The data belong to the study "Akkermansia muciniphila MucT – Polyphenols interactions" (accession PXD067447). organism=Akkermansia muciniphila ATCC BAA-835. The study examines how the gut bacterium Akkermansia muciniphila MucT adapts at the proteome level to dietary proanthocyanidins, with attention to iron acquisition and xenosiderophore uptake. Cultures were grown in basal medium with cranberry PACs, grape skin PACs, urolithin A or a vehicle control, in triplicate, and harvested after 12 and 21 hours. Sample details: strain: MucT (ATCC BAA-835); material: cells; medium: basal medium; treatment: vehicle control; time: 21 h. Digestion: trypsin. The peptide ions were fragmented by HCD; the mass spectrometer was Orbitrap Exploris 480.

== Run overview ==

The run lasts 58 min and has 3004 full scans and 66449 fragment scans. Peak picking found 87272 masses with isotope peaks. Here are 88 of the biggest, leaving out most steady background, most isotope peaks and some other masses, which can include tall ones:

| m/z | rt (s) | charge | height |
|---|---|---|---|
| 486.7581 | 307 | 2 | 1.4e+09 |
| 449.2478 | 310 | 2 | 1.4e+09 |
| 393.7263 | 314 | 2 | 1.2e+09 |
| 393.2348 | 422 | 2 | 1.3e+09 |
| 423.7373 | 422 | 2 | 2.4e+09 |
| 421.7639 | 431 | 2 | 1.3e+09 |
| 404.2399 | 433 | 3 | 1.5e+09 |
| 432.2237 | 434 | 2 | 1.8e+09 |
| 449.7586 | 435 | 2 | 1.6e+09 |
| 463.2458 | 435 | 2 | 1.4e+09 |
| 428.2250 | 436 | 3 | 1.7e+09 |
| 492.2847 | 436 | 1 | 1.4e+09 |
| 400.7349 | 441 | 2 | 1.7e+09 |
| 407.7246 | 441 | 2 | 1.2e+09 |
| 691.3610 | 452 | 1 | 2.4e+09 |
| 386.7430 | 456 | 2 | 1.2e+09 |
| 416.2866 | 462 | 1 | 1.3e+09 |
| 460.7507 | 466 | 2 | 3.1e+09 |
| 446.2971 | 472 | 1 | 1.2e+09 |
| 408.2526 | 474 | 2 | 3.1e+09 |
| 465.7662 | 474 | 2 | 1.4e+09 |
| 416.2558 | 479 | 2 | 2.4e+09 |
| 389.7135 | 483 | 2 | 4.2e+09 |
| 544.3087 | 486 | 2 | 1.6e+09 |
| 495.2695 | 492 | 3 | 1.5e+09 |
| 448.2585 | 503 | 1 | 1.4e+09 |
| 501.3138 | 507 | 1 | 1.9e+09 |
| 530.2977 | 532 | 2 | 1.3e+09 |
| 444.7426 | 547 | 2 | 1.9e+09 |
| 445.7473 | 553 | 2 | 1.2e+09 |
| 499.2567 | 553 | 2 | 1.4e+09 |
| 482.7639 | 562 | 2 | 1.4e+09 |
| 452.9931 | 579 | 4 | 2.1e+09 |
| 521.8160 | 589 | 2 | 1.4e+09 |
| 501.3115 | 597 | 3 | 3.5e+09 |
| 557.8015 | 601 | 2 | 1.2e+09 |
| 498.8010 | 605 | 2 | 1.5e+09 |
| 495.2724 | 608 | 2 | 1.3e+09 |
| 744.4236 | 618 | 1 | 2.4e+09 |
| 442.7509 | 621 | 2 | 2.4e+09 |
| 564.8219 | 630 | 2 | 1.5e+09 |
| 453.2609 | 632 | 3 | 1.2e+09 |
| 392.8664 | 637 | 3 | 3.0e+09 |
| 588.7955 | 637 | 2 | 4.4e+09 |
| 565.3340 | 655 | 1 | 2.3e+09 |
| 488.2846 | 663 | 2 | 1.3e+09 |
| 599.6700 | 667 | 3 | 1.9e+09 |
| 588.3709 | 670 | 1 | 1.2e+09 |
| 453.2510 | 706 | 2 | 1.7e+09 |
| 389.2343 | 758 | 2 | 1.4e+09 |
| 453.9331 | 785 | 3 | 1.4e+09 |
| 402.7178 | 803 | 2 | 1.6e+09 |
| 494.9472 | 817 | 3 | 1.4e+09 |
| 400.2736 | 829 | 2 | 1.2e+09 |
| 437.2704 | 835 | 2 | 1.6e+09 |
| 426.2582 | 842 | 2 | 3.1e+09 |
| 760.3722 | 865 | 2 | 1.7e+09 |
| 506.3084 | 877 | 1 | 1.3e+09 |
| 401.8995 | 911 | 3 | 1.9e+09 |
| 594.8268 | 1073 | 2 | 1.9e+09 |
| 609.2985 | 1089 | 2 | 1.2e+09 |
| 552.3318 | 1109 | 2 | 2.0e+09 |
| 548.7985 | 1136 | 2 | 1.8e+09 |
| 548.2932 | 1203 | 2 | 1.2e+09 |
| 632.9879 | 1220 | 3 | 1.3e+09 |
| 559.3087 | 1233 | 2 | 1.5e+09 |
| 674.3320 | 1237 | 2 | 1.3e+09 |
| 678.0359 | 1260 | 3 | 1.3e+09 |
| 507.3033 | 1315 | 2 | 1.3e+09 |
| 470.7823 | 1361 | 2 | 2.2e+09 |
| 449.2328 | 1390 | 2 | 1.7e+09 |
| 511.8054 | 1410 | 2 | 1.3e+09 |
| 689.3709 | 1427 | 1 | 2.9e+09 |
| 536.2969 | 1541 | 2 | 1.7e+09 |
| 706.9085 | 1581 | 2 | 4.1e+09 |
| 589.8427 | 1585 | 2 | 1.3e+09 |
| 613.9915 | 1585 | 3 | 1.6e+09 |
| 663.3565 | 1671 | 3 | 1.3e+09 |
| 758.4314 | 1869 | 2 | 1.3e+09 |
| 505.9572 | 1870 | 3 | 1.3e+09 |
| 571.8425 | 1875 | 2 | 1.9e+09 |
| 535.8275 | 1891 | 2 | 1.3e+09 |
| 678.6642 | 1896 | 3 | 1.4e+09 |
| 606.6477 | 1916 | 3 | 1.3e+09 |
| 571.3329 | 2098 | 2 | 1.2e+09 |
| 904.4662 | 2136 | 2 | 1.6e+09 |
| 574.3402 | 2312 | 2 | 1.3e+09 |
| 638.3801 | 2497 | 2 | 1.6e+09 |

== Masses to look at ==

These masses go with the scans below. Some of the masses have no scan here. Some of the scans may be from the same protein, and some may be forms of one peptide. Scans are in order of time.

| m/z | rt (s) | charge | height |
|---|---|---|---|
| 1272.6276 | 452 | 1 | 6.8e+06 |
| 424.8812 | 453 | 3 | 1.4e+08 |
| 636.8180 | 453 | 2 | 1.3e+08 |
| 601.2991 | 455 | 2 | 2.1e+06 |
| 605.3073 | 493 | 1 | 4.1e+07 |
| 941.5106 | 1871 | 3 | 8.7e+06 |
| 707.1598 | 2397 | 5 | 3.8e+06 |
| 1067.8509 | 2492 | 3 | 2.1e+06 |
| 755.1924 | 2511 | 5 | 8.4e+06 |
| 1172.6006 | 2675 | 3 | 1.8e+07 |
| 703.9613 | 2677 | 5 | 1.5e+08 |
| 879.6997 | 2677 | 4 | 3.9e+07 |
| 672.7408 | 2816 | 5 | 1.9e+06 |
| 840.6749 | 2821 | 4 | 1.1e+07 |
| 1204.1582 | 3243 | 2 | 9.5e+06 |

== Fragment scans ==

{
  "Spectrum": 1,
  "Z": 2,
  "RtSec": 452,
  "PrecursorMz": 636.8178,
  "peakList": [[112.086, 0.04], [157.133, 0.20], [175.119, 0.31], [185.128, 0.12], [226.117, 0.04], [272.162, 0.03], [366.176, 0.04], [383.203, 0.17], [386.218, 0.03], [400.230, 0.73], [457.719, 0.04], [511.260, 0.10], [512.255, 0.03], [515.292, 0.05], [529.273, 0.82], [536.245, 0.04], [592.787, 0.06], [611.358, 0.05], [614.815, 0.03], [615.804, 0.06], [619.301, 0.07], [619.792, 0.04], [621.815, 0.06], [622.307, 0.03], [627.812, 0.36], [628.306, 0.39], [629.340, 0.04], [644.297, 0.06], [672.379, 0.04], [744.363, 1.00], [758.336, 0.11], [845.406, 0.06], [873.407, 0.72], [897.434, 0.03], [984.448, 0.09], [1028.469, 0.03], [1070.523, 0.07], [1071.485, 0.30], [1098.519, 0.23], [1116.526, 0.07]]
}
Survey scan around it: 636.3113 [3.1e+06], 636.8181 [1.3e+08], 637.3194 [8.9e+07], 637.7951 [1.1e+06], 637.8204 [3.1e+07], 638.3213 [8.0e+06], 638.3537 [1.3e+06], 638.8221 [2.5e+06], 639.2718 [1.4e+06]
Best match: ALSSRNDEPQR (0.99)
Protein: 3-oxoacyl-[acyl-carrier-protein] synthase 2 (Amuc_1327, B2UKM8)
Explained peaks:
ion	m/z
Imm-R-NH3	112.086
a2	157.133
y1	175.119
b2	185.128
int(PQ)	226.117
b3	272.162
y3-NH3	383.203
y3	400.230
y7^2	457.719
y4-H2O	511.260
b5	515.292
y4	529.273
y9-NH3^2	536.245
y10-NH3^2	592.787
prec-H2O^2	627.812
prec-NH3^2	628.306
b6	629.340
y5	644.297
b7	744.363
y6	758.336
a8	845.406
b8	873.407
y8-NH3	984.448
a10	1070.523
y9-NH3	1071.485
b10	1098.519

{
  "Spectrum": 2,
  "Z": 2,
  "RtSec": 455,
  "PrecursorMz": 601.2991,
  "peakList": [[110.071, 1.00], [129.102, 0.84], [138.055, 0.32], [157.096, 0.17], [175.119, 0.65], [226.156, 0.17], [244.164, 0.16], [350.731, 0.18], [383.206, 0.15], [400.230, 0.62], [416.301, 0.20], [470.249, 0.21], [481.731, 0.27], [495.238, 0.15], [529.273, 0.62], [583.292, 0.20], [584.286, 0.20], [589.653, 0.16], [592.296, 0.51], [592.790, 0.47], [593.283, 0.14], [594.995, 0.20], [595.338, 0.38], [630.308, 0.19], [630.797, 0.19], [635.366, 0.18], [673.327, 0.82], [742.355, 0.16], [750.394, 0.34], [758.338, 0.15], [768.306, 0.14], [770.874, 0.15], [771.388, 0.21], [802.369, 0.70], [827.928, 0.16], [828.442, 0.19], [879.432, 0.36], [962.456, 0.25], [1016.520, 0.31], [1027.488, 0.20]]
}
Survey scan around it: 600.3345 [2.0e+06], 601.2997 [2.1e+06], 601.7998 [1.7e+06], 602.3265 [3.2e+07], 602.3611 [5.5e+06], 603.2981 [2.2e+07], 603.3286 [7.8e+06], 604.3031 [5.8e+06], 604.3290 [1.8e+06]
Relative to scan 1, this peptide measures about 71.04 Da lighter. Shared peaks include scan 1's y1, y3, y4 and y6. Shifted by that mass: that scan's b7 to 673.327 (b6 here), b8 to 802.369 (b7 here), b10 to 1027.488 (b9 here).
Best match: LSSRNDEPQR (0.75)
Protein: 3-oxoacyl-[acyl-carrier-protein] synthase 2 (Amuc_1327, B2UKM8), if the peptide is right
Explained peaks:
ion	m/z
y1	175.119
y3-NH3	383.206
y3	400.230
y4	529.273
prec-H2O^2	592.296
prec-NH3^2	592.790
b6	673.327
y6	758.338
b7	802.369
b9	1027.488

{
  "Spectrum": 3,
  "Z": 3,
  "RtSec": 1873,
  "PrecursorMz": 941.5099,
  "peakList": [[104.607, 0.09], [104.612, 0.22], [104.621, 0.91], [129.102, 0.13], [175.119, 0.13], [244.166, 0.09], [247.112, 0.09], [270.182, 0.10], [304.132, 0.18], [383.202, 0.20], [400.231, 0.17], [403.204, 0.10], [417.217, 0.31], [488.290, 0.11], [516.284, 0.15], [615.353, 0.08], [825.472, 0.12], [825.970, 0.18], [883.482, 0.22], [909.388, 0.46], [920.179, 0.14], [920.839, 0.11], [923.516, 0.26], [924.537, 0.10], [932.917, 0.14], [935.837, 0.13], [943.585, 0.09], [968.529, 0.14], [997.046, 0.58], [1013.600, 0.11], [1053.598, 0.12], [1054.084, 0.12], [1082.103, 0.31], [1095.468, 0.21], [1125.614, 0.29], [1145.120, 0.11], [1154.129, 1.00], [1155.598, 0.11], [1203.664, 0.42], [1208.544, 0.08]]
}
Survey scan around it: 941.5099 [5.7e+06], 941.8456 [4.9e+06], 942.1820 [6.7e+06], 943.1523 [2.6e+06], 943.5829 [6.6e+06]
Best match: IGVM(+15.99)VGSGIGGLGTLESQHATLLSKGPAR (0.90)
Protein: 3-oxoacyl-[acyl-carrier-protein] synthase 2 (Amuc_1327, B2UKM8)
Explained peaks:
ion	m/z
y1	175.119
int(VM(+15.99))	247.112
b3	270.182
int(GVM(+15.99))	304.132
y4-NH3	383.202
y4	400.231
int(GVM(+15.99)V)	403.204
b4	417.217
a5	488.290
b5	516.284
y6	615.353
y17^2	883.482
prec-CH4SO^3	920.179
prec-NH3^3	935.837
y19^2	968.529
y20^2	997.046
y10	1013.600
y21^2	1053.598
y22^2	1082.103
y23^2	1125.614
y24-H2O^2	1145.120
y24^2	1154.129
y25^2	1203.664

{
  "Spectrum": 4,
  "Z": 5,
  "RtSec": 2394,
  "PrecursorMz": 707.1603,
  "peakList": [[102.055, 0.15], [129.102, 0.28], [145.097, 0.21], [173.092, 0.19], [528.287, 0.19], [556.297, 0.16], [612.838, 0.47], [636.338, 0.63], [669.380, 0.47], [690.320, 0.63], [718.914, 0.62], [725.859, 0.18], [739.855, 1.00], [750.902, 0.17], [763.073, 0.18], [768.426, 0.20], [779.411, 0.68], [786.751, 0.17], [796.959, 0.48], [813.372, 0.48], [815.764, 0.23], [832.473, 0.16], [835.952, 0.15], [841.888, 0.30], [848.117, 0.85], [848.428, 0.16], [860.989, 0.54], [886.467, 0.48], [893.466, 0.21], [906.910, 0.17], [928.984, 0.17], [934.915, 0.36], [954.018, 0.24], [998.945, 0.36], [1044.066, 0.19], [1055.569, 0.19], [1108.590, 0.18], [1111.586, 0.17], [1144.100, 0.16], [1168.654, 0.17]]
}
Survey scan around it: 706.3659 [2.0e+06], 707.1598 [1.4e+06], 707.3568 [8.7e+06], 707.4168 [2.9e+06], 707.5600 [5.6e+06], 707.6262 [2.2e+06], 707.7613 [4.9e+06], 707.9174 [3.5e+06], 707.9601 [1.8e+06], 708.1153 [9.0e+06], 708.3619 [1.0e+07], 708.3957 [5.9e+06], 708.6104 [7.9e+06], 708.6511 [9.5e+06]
Best match: ASRPYDVDRDGFVM(+15.99)GEGAGVVILETLEHAQKR (0.90)
Protein: 3-oxoacyl-[acyl-carrier-protein] synthase 2 (Amuc_1327, B2UKM8)
Explained peaks:
ion	m/z
Imm-E	102.055
y9^2	556.297
y10^2	612.838
y11^2	669.380
b6	690.320
y12^2	718.914
b13^2	739.855
y14^2	796.959
b14^2	813.372
y15^2	832.473
b15^2	841.888
y16^2	860.989
b17^2	934.915
y18^2	954.018
b19^2	998.945
y9	1111.586

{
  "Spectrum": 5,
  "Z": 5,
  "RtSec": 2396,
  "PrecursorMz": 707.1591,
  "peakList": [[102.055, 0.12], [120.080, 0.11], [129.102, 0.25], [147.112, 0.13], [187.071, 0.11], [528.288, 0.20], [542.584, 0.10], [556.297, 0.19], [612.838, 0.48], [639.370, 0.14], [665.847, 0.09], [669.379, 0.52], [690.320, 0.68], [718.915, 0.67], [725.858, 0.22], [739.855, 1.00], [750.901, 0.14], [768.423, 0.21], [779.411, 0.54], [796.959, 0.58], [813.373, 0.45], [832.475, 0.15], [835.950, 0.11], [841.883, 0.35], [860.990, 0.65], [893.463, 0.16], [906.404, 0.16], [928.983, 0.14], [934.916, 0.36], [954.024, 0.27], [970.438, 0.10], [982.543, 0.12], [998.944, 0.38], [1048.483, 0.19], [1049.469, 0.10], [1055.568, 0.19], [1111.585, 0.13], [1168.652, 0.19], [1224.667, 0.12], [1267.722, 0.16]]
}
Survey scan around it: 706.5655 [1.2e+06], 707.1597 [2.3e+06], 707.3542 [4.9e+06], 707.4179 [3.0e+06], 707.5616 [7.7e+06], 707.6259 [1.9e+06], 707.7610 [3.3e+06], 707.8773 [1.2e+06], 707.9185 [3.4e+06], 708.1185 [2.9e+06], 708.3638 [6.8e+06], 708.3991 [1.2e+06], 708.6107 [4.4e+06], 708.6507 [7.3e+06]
The same precursor as scan 4 and at about the same time. Shared peaks include scan 4's y9^2, y10^2, y11^2, y12^2, y14^2, y15^2, y16^2 and y18^2.
Best match: ASRPYDVDRDGFVM(+15.99)GEGAGVVILETLEHAQKR (0.90)
Protein: 3-oxoacyl-[acyl-carrier-protein] synthase 2 (Amuc_1327, B2UKM8)
Explained peaks:
ion	m/z
Imm-E	102.055
Imm-F	120.080
int(GE)	187.071
b14^3	542.584
y9^2	556.297
y10^2	612.838
y5	639.370
y11^2	669.379
b6	690.320
y12^2	718.915
b13^2	739.855
y14^2	796.959
b14^2	813.373
y15^2	832.475
b15^2	841.883
y16^2	860.990
b16^2	906.404
b17^2	934.916
y18^2	954.024
b18^2	970.438
y8	982.543
b19^2	998.944
b20^2	1048.483
y9	1111.585
y10	1224.667

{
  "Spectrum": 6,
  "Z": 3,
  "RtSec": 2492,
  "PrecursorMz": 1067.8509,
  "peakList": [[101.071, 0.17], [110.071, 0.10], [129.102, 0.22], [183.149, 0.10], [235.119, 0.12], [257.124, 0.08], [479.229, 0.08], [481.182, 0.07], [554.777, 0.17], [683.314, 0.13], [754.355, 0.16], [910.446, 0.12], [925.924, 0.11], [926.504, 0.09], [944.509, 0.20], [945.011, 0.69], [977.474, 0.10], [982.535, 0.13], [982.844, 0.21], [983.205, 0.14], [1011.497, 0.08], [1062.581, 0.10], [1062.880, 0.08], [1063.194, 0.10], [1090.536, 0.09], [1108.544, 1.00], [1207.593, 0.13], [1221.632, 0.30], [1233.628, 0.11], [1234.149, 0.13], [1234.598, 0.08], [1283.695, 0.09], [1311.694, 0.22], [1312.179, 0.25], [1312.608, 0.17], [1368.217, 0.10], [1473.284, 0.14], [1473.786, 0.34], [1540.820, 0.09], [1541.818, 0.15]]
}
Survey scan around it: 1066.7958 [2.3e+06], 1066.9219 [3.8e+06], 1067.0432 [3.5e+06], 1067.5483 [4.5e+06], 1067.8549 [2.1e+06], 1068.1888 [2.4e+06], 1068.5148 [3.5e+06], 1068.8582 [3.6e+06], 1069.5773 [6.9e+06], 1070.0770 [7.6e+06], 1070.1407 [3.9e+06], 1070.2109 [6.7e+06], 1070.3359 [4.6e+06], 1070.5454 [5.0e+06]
Best match: IMKFGDADVMVC(+71.04)GGAEATILPTGVAGFSNMK (0.35)
Protein: 3-oxoacyl-[acyl-carrier-protein] synthase 2 (Amuc_1327, B2UKM8), if the peptide is right
Explained peaks:
ion	m/z
y1-H2O	129.102
y4	479.229
y11^2	554.777
y6	683.314
y7	754.355
y9	910.446
b9	977.474
y10	1011.497
y11-H2O	1090.536
y11	1108.544
b11	1207.593
y12	1221.632

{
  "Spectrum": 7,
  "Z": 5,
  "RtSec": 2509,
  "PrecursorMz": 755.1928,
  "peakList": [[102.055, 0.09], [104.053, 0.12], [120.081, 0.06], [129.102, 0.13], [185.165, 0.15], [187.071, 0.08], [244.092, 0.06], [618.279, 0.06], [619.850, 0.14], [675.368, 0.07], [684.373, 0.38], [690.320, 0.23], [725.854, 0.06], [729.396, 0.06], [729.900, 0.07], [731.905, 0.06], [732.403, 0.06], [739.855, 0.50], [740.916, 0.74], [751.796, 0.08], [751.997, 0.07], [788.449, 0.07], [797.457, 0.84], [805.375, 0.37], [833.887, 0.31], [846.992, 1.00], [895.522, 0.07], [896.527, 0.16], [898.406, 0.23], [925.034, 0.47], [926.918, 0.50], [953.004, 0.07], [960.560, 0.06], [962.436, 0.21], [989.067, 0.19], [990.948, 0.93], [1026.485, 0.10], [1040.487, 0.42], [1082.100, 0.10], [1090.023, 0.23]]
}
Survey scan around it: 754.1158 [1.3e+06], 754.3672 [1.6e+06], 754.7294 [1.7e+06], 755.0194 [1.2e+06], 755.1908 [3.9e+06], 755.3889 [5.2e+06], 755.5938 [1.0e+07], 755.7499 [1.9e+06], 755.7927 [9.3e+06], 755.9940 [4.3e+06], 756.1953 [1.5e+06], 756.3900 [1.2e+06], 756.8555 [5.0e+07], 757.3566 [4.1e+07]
Best match: ASRPYDVDRDGFVMGEGAGVVILETLEHAQKRGAK (0.90)
Protein: 3-oxoacyl-[acyl-carrier-protein] synthase 2 (Amuc_1327, B2UKM8)
Explained peaks:
ion	m/z
Imm-E	102.055
Imm-M	104.053
Imm-F	120.081
y1-H2O	129.102
int(GE)	187.071
int(GEG)	244.092
b17^3	618.279
y11^2	619.850
y12-H2O^2	675.368
y12^2	684.373
b6	690.320
y13-H2O^2	731.905
y13-NH3^2	732.403
b13^2	739.855
y13^2	740.916
y14-H2O^2	788.449
y14^2	797.457
b14^2	805.375
b15^2	833.887
y15^2	846.992
y8	895.522
y16^2	896.527
b16^2	898.406
y17^2	925.034
b17^2	926.918
y18^2	960.560
b18^2	962.436
y19^2	989.067
b19^2	990.948
b20^2	1040.487
y21^2	1082.100
b21^2	1090.023

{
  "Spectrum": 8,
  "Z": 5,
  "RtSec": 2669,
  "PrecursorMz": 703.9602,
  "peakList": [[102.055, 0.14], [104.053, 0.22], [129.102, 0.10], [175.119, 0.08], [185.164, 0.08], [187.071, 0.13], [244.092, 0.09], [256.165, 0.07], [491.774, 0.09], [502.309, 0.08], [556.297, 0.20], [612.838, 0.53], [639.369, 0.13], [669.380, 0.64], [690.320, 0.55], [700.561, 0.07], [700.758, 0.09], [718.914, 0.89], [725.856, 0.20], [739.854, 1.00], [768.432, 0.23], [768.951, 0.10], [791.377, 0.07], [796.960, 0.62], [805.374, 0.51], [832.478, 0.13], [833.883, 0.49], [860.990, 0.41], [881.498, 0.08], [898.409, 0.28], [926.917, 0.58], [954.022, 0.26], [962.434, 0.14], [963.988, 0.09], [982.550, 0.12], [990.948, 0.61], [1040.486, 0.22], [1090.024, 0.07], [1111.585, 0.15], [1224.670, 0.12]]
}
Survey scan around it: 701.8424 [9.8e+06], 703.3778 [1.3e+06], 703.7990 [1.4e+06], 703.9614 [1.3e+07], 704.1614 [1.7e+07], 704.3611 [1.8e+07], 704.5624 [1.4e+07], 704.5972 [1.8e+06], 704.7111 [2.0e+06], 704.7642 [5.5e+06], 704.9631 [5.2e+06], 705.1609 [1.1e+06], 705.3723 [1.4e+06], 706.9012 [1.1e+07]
Compared with scan 5, this peptide measures about 15.99 Da lighter. Recurring here: scan 5's y10, y10^2, y11^2, y12^2, y14^2, y15^2, y16^2 and y18^2. Moved by the same mass, divided by the ion's charge: that scan's b14^2 to 805.374, b15^2 to 833.883, b16^2 to 898.409, b17^2 to 926.917, b18^2 to 962.434.
Best match: ASRPYDVDRDGFVMGEGAGVVILETLEHAQKR (0.99)
Protein: 3-oxoacyl-[acyl-carrier-protein] synthase 2 (Amuc_1327, B2UKM8)
Explained peaks:
ion	m/z
Imm-E	102.055
Imm-M	104.053
y1	175.119
int(GE)	187.071
int(GEG)	244.092
int(GVV)	256.165
y8^2	491.774
y4	502.309
y9^2	556.297
y10^2	612.838
y5	639.369
y11^2	669.380
b6	690.320
prec-NH3^5	700.561
prec-NH3^5 M+1	700.758
y12^2	718.914
b13^2	739.854
y14^2	796.960
b14^2	805.374
y15^2	832.478
b15^2	833.883
y16^2	860.990
y7	881.498
b16^2	898.409
b17^2	926.917
y18^2	954.022
b18^2	962.434
y8	982.550
b19^2	990.948
b20^2	1040.486
b21^2	1090.024
y9	1111.585
y10	1224.670

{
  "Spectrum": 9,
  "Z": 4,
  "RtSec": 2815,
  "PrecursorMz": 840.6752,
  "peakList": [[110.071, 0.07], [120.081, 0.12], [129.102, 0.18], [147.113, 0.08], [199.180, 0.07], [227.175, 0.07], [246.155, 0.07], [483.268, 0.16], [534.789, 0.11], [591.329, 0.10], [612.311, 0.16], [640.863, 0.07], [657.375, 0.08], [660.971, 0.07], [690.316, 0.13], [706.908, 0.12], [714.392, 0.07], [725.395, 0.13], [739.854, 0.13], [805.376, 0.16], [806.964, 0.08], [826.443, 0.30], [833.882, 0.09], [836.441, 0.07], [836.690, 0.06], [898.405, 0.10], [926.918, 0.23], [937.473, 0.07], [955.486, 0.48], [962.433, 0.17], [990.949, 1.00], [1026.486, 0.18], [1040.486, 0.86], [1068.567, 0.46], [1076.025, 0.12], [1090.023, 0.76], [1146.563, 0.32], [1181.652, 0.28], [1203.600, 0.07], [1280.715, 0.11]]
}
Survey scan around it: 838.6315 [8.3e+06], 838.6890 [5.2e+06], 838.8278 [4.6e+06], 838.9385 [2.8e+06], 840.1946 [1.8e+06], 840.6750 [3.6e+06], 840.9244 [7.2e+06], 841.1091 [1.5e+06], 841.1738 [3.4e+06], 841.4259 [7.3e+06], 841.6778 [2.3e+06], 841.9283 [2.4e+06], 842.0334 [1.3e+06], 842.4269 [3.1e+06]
Compared with scan 8, the neutral mass is about 156.09 Da lighter. Recurring here: scan 8's b14^2, b15^2, b16^2, b17^2, b18^2, b19^2, b20^2 and b21^2. Shifted by that mass: that scan's y5 to 483.268 (y4 here), y7 to 725.395 (y6 here), y8 to 826.443 (y7 here), y9 to 955.486 (y8 here), y10 to 1068.567 (y9 here).
Best match: ASRPYDVDRDGFVMGEGAGVVILETLEHAQK (0.99)
Protein: 3-oxoacyl-[acyl-carrier-protein] synthase 2 (Amuc_1327, B2UKM8)
Explained peaks:
ion	m/z
Imm-H	110.071
Imm-F	120.081
y1-H2O	129.102
y1	147.113
int(IL-CO)	199.180
int(IL)	227.175
y4	483.268
y9^2	534.789
y10^2	591.329
y5	612.311
y11^2	640.863
b19^3	660.971
b6	690.316
y6	725.395
b13^2	739.854
b14^2	805.376
y7	826.443
b15^2	833.882
b16^2	898.405
b17^2	926.918
y8-H2O	937.473
y8	955.486
b18^2	962.433
b19^2	990.949
b20^2	1040.486
y9	1068.567
b21^2	1090.023
b22^2	1146.563
y10	1181.652
y11	1280.715

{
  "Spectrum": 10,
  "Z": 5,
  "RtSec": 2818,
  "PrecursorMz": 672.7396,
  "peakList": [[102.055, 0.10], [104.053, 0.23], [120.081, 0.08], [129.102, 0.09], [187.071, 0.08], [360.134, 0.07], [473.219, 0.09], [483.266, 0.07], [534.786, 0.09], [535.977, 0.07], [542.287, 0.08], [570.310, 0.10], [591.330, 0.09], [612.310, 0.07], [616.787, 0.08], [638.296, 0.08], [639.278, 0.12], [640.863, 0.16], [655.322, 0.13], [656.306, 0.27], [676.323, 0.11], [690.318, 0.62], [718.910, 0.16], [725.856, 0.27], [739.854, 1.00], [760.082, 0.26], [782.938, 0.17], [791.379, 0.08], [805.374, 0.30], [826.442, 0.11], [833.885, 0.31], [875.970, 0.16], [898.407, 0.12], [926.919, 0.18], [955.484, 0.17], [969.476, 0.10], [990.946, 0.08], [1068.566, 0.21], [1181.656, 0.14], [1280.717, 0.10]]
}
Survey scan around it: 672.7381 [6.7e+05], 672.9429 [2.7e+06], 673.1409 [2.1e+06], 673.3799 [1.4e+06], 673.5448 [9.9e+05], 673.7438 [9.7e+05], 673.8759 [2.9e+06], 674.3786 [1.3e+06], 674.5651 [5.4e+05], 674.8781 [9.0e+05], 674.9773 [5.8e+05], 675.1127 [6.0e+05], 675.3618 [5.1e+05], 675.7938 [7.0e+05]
Same neutral mass as scan 9, at another charge and at about the same time. Recurring here: that scan's y7, y8, y9, y9^2, y10, y10^2, y11 and y11^2.
Best match: ASRPYDVDRDGFVMGEGAGVVILETLEHAQK (0.99)
Protein: 3-oxoacyl-[acyl-carrier-protein] synthase 2 (Amuc_1327, B2UKM8)
Explained peaks:
ion	m/z
Imm-E	102.055
Imm-M	104.053
Imm-F	120.081
y1-H2O	129.102
int(GE)	187.071
y4	483.266
y9^2	534.786
y10^2	591.330
y5	612.310
b11^2	616.787
y11^2	640.863
b6	690.318
y13^2	718.910
b13^2	739.854
y15^2	782.938
b14^2	805.374
y7	826.442
b15^2	833.885
y17^2	875.970
b16^2	898.407
b17^2	926.919
y8	955.484
b19^2	990.946
y9	1068.566
y10	1181.656
y11	1280.717

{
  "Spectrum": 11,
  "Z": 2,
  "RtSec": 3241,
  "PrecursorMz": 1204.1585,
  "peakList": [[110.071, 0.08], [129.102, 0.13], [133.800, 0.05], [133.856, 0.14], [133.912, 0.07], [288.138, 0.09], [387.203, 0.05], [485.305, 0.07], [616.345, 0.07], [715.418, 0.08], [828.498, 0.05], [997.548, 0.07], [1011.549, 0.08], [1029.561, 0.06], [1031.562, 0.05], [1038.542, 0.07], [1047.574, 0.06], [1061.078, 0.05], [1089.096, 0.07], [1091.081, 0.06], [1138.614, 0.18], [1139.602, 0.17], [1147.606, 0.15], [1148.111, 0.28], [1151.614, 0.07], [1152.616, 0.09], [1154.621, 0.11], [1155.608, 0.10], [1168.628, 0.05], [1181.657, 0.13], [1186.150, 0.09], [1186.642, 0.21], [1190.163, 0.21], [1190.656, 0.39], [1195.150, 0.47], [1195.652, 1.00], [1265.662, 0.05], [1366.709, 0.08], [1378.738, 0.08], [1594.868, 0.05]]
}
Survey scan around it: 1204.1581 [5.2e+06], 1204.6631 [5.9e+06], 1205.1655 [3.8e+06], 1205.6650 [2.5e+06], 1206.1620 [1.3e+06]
Best match: no peptide assigned

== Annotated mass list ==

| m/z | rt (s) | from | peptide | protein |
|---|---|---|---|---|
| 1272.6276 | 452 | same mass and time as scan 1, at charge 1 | ALSSRNDEPQR | 3-oxoacyl-[acyl-carrier-protein] synthase 2 (B2UKM8) |
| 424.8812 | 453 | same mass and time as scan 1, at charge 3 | ALSSRNDEPQR | 3-oxoacyl-[acyl-carrier-protein] synthase 2 (B2UKM8) |
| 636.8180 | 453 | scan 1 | ALSSRNDEPQR | 3-oxoacyl-[acyl-carrier-protein] synthase 2 (B2UKM8) |
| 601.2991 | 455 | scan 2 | LSSRNDEPQR (uncertain) | 3-oxoacyl-[acyl-carrier-protein] synthase 2 (B2UKM8), if the peptide is right |
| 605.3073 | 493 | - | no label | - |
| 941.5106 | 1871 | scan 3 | IGVM(+15.99)VGSGIGGLGTLESQHATLLSKGPAR | 3-oxoacyl-[acyl-carrier-protein] synthase 2 (B2UKM8) |
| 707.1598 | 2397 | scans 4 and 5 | ASRPYDVDRDGFVM(+15.99)GEGAGVVILETLEHAQKR | 3-oxoacyl-[acyl-carrier-protein] synthase 2 (B2UKM8) |
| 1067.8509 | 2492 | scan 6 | IMKFGDADVMVC(+71.04)GGAEATILPTGVAGFSNMK (only a guess) | 3-oxoacyl-[acyl-carrier-protein] synthase 2 (B2UKM8), if the peptide is right |
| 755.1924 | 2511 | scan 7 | ASRPYDVDRDGFVMGEGAGVVILETLEHAQKRGAK | 3-oxoacyl-[acyl-carrier-protein] synthase 2 (B2UKM8) |
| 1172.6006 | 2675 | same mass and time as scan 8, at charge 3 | ASRPYDVDRDGFVMGEGAGVVILETLEHAQKR | 3-oxoacyl-[acyl-carrier-protein] synthase 2 (B2UKM8) |
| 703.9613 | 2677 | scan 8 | ASRPYDVDRDGFVMGEGAGVVILETLEHAQKR | 3-oxoacyl-[acyl-carrier-protein] synthase 2 (B2UKM8) |
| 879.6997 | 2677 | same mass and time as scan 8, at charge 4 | ASRPYDVDRDGFVMGEGAGVVILETLEHAQKR | 3-oxoacyl-[acyl-carrier-protein] synthase 2 (B2UKM8) |
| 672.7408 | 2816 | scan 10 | ASRPYDVDRDGFVMGEGAGVVILETLEHAQK | 3-oxoacyl-[acyl-carrier-protein] synthase 2 (B2UKM8) |
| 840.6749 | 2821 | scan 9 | ASRPYDVDRDGFVMGEGAGVVILETLEHAQK | 3-oxoacyl-[acyl-carrier-protein] synthase 2 (B2UKM8) |
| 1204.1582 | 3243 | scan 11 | no label | - |

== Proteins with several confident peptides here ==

- Scans 1, 3, 4, 5, 7, 8, 9 and 10: 5 peptides of 3-oxoacyl-[acyl-carrier-protein] synthase 2 (Amuc_1327, B2UKM8). These scans cover residues 102-130 and 209-254 of its 415 residues. Scans 2 and 6 may belong here too.